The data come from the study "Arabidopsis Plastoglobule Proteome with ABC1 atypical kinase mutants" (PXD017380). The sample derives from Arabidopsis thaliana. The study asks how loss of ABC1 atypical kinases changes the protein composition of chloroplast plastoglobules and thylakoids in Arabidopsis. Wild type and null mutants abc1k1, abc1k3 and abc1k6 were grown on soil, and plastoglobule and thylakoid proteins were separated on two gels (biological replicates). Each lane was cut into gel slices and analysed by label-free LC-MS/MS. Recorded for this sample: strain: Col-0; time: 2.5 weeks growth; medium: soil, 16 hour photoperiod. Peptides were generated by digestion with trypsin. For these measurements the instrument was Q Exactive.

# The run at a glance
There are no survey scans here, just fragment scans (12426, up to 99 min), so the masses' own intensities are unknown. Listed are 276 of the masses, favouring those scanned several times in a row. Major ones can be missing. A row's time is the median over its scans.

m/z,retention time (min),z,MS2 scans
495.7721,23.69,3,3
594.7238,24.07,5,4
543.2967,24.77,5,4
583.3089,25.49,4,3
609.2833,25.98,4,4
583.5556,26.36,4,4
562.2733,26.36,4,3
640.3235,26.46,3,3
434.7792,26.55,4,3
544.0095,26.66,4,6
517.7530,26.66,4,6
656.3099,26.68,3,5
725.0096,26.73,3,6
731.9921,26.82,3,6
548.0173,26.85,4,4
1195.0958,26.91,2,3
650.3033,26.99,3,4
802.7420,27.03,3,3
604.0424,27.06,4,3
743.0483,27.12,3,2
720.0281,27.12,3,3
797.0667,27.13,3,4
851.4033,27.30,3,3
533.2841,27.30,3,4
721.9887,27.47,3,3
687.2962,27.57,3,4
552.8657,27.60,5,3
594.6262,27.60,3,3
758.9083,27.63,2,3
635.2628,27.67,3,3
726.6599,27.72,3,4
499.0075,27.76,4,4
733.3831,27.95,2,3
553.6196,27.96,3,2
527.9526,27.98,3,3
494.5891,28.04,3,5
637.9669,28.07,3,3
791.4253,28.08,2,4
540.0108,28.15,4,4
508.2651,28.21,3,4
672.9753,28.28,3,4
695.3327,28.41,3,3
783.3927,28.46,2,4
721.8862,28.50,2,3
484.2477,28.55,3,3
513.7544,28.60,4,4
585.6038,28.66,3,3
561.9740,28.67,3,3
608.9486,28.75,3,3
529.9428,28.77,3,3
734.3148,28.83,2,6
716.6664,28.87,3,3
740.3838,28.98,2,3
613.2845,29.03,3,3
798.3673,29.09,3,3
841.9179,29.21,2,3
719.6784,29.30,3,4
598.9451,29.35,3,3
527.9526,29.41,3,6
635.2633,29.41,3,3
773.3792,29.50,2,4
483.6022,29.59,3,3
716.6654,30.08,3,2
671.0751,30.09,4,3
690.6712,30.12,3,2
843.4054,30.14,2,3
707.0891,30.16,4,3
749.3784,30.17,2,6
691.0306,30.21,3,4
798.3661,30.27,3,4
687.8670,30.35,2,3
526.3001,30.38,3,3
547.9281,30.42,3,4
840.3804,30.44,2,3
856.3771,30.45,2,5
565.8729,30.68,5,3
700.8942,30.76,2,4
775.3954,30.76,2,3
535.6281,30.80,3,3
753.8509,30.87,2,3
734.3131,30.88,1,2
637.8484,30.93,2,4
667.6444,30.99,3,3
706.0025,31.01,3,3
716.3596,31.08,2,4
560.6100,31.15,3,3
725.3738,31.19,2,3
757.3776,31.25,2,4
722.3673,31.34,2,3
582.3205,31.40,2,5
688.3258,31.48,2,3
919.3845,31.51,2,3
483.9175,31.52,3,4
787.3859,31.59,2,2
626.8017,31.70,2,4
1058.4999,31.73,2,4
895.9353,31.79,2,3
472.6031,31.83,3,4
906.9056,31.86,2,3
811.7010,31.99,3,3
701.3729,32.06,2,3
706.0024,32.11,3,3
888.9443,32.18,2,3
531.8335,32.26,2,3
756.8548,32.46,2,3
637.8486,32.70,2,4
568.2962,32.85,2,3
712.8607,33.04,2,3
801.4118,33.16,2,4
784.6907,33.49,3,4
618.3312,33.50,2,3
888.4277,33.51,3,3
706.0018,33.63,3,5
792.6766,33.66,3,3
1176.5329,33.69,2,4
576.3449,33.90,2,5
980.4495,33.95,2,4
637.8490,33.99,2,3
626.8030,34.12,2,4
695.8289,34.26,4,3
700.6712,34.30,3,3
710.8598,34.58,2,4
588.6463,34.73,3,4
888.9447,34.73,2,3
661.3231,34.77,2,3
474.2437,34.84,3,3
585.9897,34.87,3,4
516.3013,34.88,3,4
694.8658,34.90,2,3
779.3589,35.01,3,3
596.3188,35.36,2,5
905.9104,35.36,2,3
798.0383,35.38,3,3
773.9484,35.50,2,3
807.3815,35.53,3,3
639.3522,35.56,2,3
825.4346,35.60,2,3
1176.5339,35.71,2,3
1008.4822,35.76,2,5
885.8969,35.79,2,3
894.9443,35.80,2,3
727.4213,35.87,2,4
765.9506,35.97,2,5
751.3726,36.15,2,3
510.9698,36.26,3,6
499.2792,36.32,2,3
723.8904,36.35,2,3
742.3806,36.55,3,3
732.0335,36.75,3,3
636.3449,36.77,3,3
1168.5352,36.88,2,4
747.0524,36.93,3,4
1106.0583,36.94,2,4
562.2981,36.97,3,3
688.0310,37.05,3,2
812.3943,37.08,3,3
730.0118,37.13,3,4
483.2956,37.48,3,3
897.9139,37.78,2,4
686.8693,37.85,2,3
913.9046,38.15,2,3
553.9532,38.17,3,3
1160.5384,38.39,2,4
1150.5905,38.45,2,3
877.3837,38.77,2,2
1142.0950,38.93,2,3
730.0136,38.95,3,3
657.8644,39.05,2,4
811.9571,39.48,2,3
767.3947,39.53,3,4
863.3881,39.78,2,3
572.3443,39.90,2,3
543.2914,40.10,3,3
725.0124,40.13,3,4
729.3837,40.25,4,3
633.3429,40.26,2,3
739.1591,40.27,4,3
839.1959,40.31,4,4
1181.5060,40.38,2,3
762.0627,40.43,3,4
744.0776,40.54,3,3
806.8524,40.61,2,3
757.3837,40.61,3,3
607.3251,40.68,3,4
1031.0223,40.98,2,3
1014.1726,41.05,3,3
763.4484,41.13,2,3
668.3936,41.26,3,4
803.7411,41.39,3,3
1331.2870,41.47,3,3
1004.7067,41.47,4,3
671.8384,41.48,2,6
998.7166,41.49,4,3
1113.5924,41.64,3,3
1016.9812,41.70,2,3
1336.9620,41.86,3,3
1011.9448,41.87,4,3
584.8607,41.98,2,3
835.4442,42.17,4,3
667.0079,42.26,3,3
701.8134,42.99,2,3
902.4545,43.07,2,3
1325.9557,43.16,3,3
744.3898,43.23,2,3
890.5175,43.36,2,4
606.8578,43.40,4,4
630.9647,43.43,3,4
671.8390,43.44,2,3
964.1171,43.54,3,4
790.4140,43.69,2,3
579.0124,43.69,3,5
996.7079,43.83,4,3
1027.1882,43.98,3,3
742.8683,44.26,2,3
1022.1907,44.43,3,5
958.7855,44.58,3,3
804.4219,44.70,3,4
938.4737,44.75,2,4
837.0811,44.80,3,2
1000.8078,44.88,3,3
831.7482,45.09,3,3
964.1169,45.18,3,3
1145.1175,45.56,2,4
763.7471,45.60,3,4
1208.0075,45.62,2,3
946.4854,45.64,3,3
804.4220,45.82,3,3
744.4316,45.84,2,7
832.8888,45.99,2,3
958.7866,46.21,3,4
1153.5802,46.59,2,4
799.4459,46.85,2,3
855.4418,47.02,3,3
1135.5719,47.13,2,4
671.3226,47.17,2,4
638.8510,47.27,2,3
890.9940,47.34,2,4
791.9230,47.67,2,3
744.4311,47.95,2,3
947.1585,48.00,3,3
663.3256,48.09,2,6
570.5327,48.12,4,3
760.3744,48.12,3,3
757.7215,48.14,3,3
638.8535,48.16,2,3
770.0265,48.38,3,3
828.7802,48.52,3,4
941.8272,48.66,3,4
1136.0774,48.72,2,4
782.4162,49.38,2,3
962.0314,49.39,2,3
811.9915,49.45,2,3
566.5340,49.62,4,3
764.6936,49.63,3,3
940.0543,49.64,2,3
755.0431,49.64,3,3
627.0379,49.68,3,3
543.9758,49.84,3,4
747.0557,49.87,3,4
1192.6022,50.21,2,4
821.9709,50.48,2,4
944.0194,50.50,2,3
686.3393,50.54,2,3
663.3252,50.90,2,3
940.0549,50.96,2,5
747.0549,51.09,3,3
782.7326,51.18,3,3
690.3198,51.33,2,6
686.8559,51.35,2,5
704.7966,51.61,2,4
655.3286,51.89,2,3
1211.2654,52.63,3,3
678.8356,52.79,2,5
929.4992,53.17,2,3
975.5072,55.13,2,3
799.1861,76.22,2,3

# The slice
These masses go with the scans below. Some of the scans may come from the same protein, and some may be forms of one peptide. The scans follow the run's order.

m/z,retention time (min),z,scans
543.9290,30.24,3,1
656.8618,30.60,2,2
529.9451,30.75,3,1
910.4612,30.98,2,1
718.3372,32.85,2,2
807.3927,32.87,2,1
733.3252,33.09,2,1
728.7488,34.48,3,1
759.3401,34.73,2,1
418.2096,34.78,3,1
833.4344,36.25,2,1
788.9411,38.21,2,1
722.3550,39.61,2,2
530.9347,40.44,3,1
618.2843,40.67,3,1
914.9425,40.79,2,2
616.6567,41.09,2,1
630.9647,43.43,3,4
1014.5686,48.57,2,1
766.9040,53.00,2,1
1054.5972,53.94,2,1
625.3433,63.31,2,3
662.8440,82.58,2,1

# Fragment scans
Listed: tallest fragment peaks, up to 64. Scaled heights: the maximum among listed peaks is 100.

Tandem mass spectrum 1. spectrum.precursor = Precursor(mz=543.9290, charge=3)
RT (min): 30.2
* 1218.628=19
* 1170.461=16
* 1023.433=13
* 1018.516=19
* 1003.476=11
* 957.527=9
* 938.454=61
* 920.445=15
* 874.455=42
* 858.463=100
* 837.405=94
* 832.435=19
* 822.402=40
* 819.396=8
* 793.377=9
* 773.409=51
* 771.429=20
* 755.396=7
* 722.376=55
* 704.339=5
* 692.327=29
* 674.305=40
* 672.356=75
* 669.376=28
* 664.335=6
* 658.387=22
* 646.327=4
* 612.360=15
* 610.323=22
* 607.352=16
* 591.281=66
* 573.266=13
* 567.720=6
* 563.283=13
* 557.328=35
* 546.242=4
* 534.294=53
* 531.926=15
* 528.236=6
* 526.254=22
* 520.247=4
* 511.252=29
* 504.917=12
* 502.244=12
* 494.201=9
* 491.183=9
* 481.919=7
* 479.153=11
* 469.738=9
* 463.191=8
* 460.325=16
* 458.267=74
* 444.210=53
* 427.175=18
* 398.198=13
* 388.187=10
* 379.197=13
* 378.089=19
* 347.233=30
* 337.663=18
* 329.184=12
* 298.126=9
Ion assignments: y3+ +LSK 347.233, y5+ +M[+15.9949]I 607.352, y6+ +D 722.376, y7+ +D 837.405, y8+ +T 938.454, y8++ 469.738, y9++ +T 520.247, b3+ +KEA 329.184, b4+ +D 444.210, b5+ +F 591.281, b6+ +T 692.327, b7+ +T 793.377, b9+ +DD 1023.433, b10+ +M[+15.9949] 1170.461, y7-CH4SO+ 773.409, y7-H2O+ 819.396, y8-CH4SO+ 874.455, y8-H2O+ 920.445, y9-H2O++ 511.252, b5-H2O+ 573.266, b6-H2O++ 337.663, b7-H2O++ 388.187, a5+ 563.283, a6+ 664.335, int(DDM[+15.9949]I) 491.183
Proposed sequence: KEADFTTDDM[+15.9949]ILSK
Assignment confidence: 99%
Close rivals: nothing close
Source protein: Chloroplast stem-loop binding protein of 41 kDa b, chloroplastic (CSP41B, Q9SA52)
Probably co-isolated: STPQSIWYGPDRPK (3+), giving y6+ 669.376, y7+ 832.435, y8+ 1018.516, y10+ 1218.628

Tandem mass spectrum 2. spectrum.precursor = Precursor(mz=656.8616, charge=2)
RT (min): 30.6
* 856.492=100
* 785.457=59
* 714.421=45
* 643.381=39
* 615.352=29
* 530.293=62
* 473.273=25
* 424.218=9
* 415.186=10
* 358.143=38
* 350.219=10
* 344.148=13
Ion assignments: y4+ 473.273, y5+ +G 530.293, y6+ +I 643.381, y7+ +A 714.421, y8+ +A 785.457, y9+ +A 856.492, int(DEV) 344.148, int(DEVA) 415.186
Proposed sequence: LDEVAAAIGPQTK
Assignment confidence: 99%
Close rivals: nothing close
Source protein: Cystathionine beta-lyase, chloroplastic (At3g57050, P53780)

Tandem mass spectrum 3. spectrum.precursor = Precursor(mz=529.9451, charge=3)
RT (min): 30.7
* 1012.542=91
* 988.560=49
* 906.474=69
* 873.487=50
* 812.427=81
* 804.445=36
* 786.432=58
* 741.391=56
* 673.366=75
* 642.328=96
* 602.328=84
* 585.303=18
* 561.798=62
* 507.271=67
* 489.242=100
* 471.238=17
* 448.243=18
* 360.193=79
Ion assignments: y4+ 448.243, y5+ +H 585.303, y6+ +G 642.328, y7+ +V 741.391, y8+ +A 812.427, y10+ +SL 1012.542, b11-H2O++ 561.798
Proposed sequence: GYNIQSLAVGHAETK
Assignment confidence: 90%
Close rivals: nothing close
Source protein: Acetolactate synthase small subunit 1, chloroplastic (AHASS1, Q93YZ7)
Probably co-isolated: AVAHQPISIAIEAGGR (3+), giving y5+ 489.242, b5+ 507.271, y6+ 602.328, y7+ 673.366, b8+ 804.445, y9+ 873.487, b10+ 988.560

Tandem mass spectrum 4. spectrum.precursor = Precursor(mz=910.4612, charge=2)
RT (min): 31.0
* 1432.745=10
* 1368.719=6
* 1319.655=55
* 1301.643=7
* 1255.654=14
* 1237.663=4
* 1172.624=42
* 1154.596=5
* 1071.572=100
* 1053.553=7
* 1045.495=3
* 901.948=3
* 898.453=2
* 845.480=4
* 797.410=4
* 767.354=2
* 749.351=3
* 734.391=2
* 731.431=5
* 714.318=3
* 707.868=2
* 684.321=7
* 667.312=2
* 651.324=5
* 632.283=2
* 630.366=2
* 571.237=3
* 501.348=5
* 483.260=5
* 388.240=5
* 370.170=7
Ion assignments: y4+ 501.348, y6+ +TE 731.431, y7+ +N 845.480, y9+ +PE 1071.572, y10+ +T 1172.624, y11+ +M[+15.9949] 1319.655, y12+ +I 1432.745, b7+ 749.351, y9-H2O+ 1053.553, y10-H2O+ 1154.596, y11-CH4SO+ 1255.654, y11-H2O+ 1301.643, y11-H2O++ 651.324, y12-H2O++ 707.868, b4-H2O+ 370.170, b5-H2O+ 483.260, prec-NH3++ 901.948, int(PENTE) 571.237, int(PENTEL) 684.321
Proposed sequence: VNSSIM[+15.9949]TPENTELIQK
Assignment confidence: 90%
Close rivals: nothing close
Source protein: Protein TRIGALACTOSYLDIACYLGLYCEROL 2, chloroplastic (TGD2, Q9LTR2)

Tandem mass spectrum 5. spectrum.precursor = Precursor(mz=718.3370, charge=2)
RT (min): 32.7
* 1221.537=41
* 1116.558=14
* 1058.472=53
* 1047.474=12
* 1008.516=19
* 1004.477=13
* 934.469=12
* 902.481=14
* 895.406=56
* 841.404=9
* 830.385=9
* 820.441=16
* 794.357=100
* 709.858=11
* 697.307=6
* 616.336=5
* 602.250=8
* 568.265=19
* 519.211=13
Ion assignments: y8+ 794.357, y9+ +T 895.406, b11+ 1047.474
Proposed sequence: ENLPSTSGSSSVDR
Assignment confidence: 35%
Close rivals: nothing close
Source protein: Knl1 C-terminal RWD domain-containing protein (At2g04235, F4IV62), if the peptide is right

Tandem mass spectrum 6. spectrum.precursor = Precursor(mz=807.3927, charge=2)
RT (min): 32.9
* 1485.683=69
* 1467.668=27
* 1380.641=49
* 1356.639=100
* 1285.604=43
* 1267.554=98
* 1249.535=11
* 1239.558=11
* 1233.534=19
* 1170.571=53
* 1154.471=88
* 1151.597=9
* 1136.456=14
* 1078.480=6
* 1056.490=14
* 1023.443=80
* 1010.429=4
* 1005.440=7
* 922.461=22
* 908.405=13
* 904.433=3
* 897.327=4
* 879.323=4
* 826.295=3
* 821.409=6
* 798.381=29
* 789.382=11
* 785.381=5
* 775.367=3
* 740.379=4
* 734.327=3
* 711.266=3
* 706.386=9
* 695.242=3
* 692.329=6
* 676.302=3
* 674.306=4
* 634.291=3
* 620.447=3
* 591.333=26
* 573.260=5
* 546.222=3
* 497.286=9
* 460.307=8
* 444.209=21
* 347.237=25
Against scan 1, this peptide measures about 15.99 Da lighter. The peaks in common include that scan's b4+, b6+ and b9+. Moved by the same mass: that scan's b10+ to 1154.471, y6+ to 706.386, y7+ to 821.409, y8+ to 922.461.
Ion assignments: y4+ 460.307, y6+ +DM 706.386, y7+ +D 821.409, y8+ +T 922.461, y10+ +FT 1170.571, y11+ +D 1285.604, y12+ +A 1356.639, y13+ +E 1485.683, b4+ 444.209, b6+ +FT 692.329, b8+ +TD 908.405, b9+ +D 1023.443, b10+ +M 1154.471, b11+ +I 1267.554, b11++ 634.291, b12+ +L 1380.641, b13+ +S 1467.668, b13++ 734.327, y8-H2O+ 904.433, b5-H2O+ 573.260, b6-H2O+ 674.306, b7-H2O+ 775.367, b10-H2O+ 1136.456, b11-H2O+ 1249.535, a11+ 1239.558, prec-H2O++ 798.381
Proposed sequence: KEADFTTDDMILSK
Assignment confidence: 99%
Close rivals: nothing close
Source protein: Chloroplast stem-loop binding protein of 41 kDa b, chloroplastic (CSP41B, Q9SA52)

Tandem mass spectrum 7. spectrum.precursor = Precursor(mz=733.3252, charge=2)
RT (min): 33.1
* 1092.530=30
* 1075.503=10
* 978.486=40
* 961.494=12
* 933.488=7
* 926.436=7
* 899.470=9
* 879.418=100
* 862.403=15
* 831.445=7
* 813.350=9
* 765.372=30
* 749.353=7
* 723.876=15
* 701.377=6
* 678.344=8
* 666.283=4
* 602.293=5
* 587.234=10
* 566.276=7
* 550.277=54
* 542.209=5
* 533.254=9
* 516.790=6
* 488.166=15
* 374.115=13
Ion assignments: nothing assigned
Proposed sequence: unidentified

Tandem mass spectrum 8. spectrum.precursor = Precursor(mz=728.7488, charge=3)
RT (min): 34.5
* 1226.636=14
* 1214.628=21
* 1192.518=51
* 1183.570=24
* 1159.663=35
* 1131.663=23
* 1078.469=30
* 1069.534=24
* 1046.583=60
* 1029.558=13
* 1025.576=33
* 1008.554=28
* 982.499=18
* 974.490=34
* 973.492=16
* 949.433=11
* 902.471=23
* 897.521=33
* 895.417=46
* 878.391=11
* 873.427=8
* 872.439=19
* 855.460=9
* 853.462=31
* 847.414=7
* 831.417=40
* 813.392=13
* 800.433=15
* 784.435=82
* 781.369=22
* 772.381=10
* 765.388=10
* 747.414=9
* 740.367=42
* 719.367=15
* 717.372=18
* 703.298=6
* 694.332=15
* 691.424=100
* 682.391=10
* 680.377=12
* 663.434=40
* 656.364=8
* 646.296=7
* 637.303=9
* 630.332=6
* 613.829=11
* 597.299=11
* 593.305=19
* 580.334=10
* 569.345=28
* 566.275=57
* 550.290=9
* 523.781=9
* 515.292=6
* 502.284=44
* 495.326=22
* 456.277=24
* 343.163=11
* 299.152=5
Ion assignments: y5+ 569.345, y7+ +SQ 784.435, y8+ +I 897.521, y9+ +Q 1025.576, y14++ 747.414, b7+ 691.424, b11+ 1046.583, b12+ +I 1159.663, b12++ 580.334, y6-NH3+ 680.377, y9-NH3+ 1008.554, b11-NH3+ 1029.558, a7+ 663.434, a12+ 1131.663, int(PNSGIQ) 597.299
Proposed sequence: AGRPIPVPNSGIQISQLGH[+15.9949]VK
Assignment confidence: 35%
Close rivals: nothing close
Source protein: Chloroplast stem-loop binding protein of 41 kDa b, chloroplastic (CSP41B, Q9SA52), if the peptide is right

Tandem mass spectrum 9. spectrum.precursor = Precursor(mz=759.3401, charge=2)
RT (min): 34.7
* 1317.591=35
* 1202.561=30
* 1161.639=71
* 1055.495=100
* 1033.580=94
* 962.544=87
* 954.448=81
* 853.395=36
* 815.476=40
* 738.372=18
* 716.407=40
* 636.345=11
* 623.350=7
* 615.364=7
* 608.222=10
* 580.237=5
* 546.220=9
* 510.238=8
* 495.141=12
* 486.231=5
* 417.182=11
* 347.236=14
Ion assignments: y5+ 623.350, y6+ +D 738.372, y7+ +D 853.395, y8+ +T 954.448, y9+ +T 1055.495, y10+ +F 1202.561, y11+ +D 1317.591, b5-H2O+ 546.220, int(TDDM[+31.9898]) 495.141
Proposed sequence: EADFTTDDM[+31.9898]ILSK
Assignment confidence: 85%
Close rivals: nothing close
Source protein: Chloroplast stem-loop binding protein of 41 kDa b, chloroplastic (CSP41B, Q9SA52)

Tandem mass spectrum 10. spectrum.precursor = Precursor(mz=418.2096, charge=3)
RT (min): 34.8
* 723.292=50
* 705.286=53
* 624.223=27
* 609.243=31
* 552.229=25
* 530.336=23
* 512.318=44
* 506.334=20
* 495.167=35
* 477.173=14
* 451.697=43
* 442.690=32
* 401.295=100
Ion assignments: y3+ +IIR 401.295, y4+ +E 530.336, b5+ 552.229, b6+ +G 609.243, b7+ +N 723.292, y4-H2O+ 512.318, b7-H2O+ 705.286
Proposed sequence: DLAVEGNEIIR, carrying an aluminium ion in place of three protons (+23.958 Da) at an undetermined site
Assignment confidence: 40%
Close rivals: nothing close
Source protein: Ribulose bisphosphate carboxylase large chain (rbcL, O03042), if the peptide is right

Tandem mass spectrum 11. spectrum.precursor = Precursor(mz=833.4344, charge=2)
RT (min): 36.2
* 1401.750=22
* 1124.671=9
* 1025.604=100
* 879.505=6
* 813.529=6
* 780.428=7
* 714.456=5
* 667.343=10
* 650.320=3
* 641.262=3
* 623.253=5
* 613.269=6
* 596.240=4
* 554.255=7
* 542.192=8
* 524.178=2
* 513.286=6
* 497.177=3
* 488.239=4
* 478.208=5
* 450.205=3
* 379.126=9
Ion assignments: nothing assigned
Proposed sequence: unknown

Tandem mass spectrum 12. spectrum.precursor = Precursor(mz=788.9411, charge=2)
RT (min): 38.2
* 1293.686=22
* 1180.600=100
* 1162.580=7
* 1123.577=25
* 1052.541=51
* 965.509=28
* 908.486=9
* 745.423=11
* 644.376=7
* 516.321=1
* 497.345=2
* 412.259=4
Ion assignments: y4+ 516.321, y6+ +GA 644.376, y7+ +T 745.423, y8+ +Y 908.486, y9+ +G 965.509, y10+ +S 1052.541, y11+ +A 1123.577, y12+ +G 1180.600, y13+ +L 1293.686, y12-H2O+ 1162.580
Proposed sequence: IGLLGASGYTGAEIVR
Assignment confidence: 99%
Close rivals: nothing close
Source protein: Probable N-acetyl-gamma-glutamyl-phosphate reductase, chloroplastic (At2g19940, Q93Z70)

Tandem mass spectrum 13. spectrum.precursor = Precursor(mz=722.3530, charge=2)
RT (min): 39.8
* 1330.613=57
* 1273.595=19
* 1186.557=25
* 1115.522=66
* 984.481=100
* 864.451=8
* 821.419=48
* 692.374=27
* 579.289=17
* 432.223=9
Ion assignments: y3+ +QER 432.223, y4+ +F 579.289, y5+ +L 692.374, y6+ +E 821.419, y7+ +Y 984.481, y8+ +M 1115.522, y9+ +A 1186.557, y10+ +S 1273.595, y11+ +G 1330.613
Proposed sequence: IGSAMYELFQER
Assignment confidence: 99%
Close rivals: nothing close
Source protein: Succinate--CoA ligase [ADP-forming] subunit alpha-1, mitochondrial (At5g08300, P68209)

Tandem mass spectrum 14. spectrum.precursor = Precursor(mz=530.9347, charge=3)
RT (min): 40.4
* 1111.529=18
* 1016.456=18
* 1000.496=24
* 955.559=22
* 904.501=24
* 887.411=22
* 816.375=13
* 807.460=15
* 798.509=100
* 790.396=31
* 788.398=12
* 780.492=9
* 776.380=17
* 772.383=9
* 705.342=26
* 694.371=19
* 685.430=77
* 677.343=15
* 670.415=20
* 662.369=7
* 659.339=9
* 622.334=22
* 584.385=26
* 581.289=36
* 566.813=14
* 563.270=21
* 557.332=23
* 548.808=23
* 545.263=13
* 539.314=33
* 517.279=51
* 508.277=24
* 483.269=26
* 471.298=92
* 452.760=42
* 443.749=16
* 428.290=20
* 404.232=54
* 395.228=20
Ion assignments: y4+ 428.290, y5+ +E[+23.9581] 581.289, y6+ +L 694.371, y7+ +I 807.460, y7++ 404.232, y8+ +P 904.501, y8++ 452.760, y9++ +E 517.279, y10++ +V 566.813, y5-H2O+ 563.270, y6-NH3+ 677.343, y7-H2O++ 395.228, y8-H2O++ 443.749, y9-H2O++ 508.277, y11-H2O++ 622.334
Proposed sequence: EAEEVEPILEALPK + an aluminium ion in place of three protons (+23.958 Da) (site open)
Assignment confidence: 90%
Close rivals: nothing close
Source protein: Chloroplast stem-loop binding protein of 41 kDa b, chloroplastic (CSP41B, Q9SA52)

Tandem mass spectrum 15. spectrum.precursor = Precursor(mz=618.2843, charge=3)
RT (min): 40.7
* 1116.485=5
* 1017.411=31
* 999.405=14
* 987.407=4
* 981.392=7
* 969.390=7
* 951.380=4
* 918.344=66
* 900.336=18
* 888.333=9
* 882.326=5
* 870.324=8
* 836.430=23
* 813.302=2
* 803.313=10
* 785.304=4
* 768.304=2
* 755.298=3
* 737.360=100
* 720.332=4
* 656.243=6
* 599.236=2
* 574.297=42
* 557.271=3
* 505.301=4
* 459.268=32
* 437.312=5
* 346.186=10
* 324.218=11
Ion assignments: y3+ +NGR 346.186, y4+ +I 459.268, y5+ +D 574.297, y6+ +Y 737.360, y7+ +V 836.430, b6+ 599.236, b7+ +G 656.243, b8+ +F 803.313, b9+ +D 918.344, b10+ +V 1017.411, b11+ +V 1116.485, y5-NH3+ 557.271, y6-NH3+ 720.332, b8-H2O+ 785.304, b9-H2O+ 900.336, b10-H2O+ 999.405
Proposed sequence: SSLSAEGFDVVYDINGR plus an aluminium ion in place of three protons (+23.958 Da), site not determined
Assignment confidence: 90%
Close rivals: nothing close
Source protein: Chloroplast stem-loop binding protein of 41 kDa b, chloroplastic (CSP41B, Q9SA52)

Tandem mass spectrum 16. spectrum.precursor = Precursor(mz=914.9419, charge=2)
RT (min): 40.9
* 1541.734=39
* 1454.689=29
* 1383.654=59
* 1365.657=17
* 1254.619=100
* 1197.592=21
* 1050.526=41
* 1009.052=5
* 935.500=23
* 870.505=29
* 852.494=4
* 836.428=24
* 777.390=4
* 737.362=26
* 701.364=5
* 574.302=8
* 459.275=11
Compared with scan 15, this peptide measures about 23.96 Da lighter. Shared peaks include that scan's y4+, y5+, y6+ and y7+.
Ion assignments: y4+ 459.275, y5+ +D 574.302, y6+ +Y 737.362, y7+ +V 836.428, y8+ +V 935.500, y9+ +D 1050.526, y10+ +F 1197.592, y11+ +G 1254.619, y12+ +E 1383.654, y13+ +A 1454.689, y14+ +S 1541.734, y12-H2O+ 1365.657
Proposed sequence: SSLSAEGFDVVYDINGR
Assignment confidence: 99%
Close rivals: nothing close
Source protein: Chloroplast stem-loop binding protein of 41 kDa b, chloroplastic (CSP41B, Q9SA52)

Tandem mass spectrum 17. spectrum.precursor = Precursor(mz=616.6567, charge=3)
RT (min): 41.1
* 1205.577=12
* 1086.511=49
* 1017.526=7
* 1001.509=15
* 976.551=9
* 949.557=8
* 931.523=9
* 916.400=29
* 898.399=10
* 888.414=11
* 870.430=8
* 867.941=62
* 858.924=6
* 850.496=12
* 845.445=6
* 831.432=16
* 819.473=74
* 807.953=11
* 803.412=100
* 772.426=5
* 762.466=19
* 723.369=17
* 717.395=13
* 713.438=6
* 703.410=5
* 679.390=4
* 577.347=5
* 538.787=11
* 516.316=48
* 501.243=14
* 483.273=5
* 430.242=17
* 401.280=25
Ion assignments: y4+ 516.316, y7+ +GFV 819.473, y12++ 717.395, y14++ +GD 803.412, y15++ +E 867.941, b8+ 916.400, b10+ +LG 1086.511, y15-H2O++ 858.924, b8-H2O+ 898.399, a8+ 888.414
Proposed sequence: LEGDRES[+27.9949]TLGFVDLLR
Assignment confidence: 55%
Close rivals: LEGDREST[+27.9949]LGFVDLLR (30%)
Source protein: Ribulose bisphosphate carboxylase large chain (rbcL, O03042)

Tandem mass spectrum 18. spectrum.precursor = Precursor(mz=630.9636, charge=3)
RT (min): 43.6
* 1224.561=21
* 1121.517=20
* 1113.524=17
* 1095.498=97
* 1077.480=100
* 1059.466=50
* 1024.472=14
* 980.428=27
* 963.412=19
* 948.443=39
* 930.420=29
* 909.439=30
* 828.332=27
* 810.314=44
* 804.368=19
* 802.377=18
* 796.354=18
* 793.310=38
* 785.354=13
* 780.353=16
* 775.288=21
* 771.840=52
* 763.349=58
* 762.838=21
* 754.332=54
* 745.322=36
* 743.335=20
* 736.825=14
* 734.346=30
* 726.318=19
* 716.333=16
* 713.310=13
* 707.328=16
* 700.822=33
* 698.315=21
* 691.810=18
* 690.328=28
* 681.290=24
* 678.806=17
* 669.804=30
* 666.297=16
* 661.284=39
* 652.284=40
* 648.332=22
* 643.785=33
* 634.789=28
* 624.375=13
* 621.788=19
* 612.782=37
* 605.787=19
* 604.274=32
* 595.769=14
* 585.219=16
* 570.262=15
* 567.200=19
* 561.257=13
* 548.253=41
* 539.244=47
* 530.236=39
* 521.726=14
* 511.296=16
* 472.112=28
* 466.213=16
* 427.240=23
Ion assignments: y5+ 585.219, y6+ +K 713.310, y7+ +D 828.332, y9++ +TI 521.726, y10++ +P 570.262, y11++ +F 643.785, y12++ +N 700.822, y5-H2O+ 567.200, y7-H2O+ 810.314, y9-H2O+ 1024.472, y10-H2O+ 1121.517, y10-H2O++ 561.257, y11-H2O++ 634.789, y12-H2O++ 691.810, b6-H2O+ 734.346
Proposed sequence: EITFNFPTIDKLDGQE with an aluminium ion in place of three protons (+23.958 Da) (unlocalised)
Assignment confidence: 40%
Close rivals: nothing close
Source protein: Ribulose bisphosphate carboxylase large chain (rbcL, O03042), if the peptide is right

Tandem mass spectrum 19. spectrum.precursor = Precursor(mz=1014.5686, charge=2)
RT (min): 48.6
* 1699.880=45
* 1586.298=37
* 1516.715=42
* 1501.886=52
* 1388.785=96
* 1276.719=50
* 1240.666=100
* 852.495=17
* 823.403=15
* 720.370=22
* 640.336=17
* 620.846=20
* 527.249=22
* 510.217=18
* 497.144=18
Ion assignments: y11+ 1388.785, y12+ +I 1501.886, b5+ 527.249, b6+ +I 640.336, b5-NH3+ 510.217
Proposed sequence: SENPVILFEHVLLYNLK
Assignment confidence: 60%
Close rivals: nothing close
Source protein: pyruvate dehydrogenase (acetyl-transferring) (AT9943_LOCUS8484, A0A7G2EFE5) (or a close relative), if the peptide is right

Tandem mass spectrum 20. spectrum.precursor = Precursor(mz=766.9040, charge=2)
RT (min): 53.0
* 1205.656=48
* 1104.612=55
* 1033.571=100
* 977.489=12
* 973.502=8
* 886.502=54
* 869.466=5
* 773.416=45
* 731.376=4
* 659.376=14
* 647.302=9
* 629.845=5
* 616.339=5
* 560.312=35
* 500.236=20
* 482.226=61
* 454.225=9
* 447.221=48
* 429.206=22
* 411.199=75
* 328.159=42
Ion assignments: y4+ 447.221, y5+ +L 560.312, y6+ +V 659.376, y7+ +N 773.416, y8+ +L 886.502, y9+ +F 1033.571, y10+ +A 1104.612, y11+ +T 1205.656, b5+ 500.236, b6+ +F 647.302, b9+ +LNV 973.502, y8-NH3+ 869.466, y12-H2O++ 629.845, b5-H2O+ 482.226
Proposed sequence: [+27.9949]-DLATAFLNVLGNEK
Assignment confidence: 85%
Close rivals: nothing close
Source protein: Chloroplast stem-loop binding protein of 41 kDa b, chloroplastic (CSP41B, Q9SA52)

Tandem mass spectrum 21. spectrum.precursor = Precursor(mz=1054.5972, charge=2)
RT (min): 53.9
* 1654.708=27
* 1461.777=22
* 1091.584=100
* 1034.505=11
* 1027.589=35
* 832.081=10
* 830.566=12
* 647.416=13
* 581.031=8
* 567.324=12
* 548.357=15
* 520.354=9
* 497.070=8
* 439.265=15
Ion assignments: y9+ 1091.584, y12+ +EQL 1461.777, b6+ 647.416, y9-CH4SO+ 1027.589
Proposed sequence: [-17.0265]-QILPLVEQLPPLYM[+15.9949]DLVK
Assignment confidence: 60%
Close rivals: nothing close
Source protein: AT5g47860/MCA23_20 (MCA23.20, Q9FIJ5), if the peptide is right

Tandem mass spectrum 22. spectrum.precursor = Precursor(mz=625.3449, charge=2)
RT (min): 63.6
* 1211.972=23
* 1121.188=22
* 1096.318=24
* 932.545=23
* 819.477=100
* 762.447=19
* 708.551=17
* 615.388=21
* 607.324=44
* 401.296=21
Ion assignments: y5+ 615.388, y6+ +F 762.447, y7+ +G 819.477, y8+ +L 932.545
Proposed sequence: ESTLGFVDLLR
Assignment confidence: 90%
Close rivals: nothing close
Source protein: Ribulose bisphosphate carboxylase large chain (rbcL, O03042)

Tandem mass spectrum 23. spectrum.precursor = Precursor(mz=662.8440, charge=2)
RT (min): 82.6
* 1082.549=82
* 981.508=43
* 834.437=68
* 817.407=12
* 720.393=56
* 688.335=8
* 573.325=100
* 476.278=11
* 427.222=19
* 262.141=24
Ion assignments: y2+ +DK 262.141, y4+ +TI 476.278, y5+ +P 573.325, y6+ +F 720.393, y7+ +N 834.437, y8+ +F 981.508, y9+ +T 1082.549, y7-NH3+ 817.407, int(PTID) 427.222
Proposed sequence: EITFNFPTIDK
Assignment confidence: 99%
Close rivals: nothing close
Source protein: Ribulose bisphosphate carboxylase large chain (rbcL, O03042)

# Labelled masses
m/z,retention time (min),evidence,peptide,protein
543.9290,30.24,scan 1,KEADFTTDDM[+15.9949]ILSK,CSP41B
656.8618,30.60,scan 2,LDEVAAAIGPQTK,At3g57050
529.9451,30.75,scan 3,GYNIQSLAVGHAETK,AHASS1
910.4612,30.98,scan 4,VNSSIM[+15.9949]TPENTELIQK,TGD2
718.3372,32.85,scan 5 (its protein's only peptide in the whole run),ENLPSTSGSSSVDR (only a guess),"Knl1 C-terminal RWD domain-containing protein (F4IV62), if the peptide is right (rests on one peptide)"
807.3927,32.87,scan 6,KEADFTTDDMILSK,CSP41B
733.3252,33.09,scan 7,unassigned,-
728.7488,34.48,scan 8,AGRPIPVPNSGIQISQLGH[+15.9949]VK (only a guess),"CSP41B, if the peptide is right"
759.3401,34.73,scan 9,EADFTTDDM[+31.9898]ILSK,CSP41B
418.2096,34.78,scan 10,DLAVEGNEIIR + an aluminium ion in place of three protons (+23.958 Da) (site open) (only a guess),"rbcL, if the peptide is right"
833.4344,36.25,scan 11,unassigned,-
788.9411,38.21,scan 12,IGLLGASGYTGAEIVR,At2g19940
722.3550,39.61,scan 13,IGSAMYELFQER,At5g08300
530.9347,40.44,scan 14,EAEEVEPILEALPK with an aluminium ion in place of three protons (+23.958 Da) (unlocalised),CSP41B
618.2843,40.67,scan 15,SSLSAEGFDVVYDINGR with an aluminium ion in place of three protons (+23.958 Da) (unlocalised),CSP41B
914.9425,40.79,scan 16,SSLSAEGFDVVYDINGR,CSP41B
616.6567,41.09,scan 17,LEGDRES[+27.9949]TLGFVDLLR (site uncertain),rbcL
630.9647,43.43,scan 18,EITFNFPTIDKLDGQE + an aluminium ion in place of three protons (+23.958 Da) (site open) (only a guess),"rbcL, if the peptide is right"
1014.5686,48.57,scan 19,SENPVILFEHVLLYNLK (uncertain),"pyruvate dehydrogenase (acetyl-transferring) (A0A7G2EFE5) (or a close relative), if the peptide is right"
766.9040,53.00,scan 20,[+27.9949]-DLATAFLNVLGNEK,CSP41B
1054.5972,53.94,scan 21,[-17.0265]-QILPLVEQLPPLYM[+15.9949]DLVK (uncertain),"MCA23.20, if the peptide is right"
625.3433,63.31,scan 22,ESTLGFVDLLR,rbcL
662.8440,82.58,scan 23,EITFNFPTIDK,rbcL

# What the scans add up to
- Scans 1, 6, 9, 14, 15, 16 and 20: 5 peptides of Chloroplast stem-loop binding protein of 41 kDa b, chloroplastic (CSP41B, Q9SA52). These scans cover residues 124-154, 252-265 and 360-373 of its 378 residues. Scan 8 may belong here too.
- Scans 17, 22 and 23: 3 peptides of Ribulose bisphosphate carboxylase large chain (rbcL, O03042). These scans cover residues 335-350 and 464-474 of its 479 residues. Scans 10 and 18 may belong here too.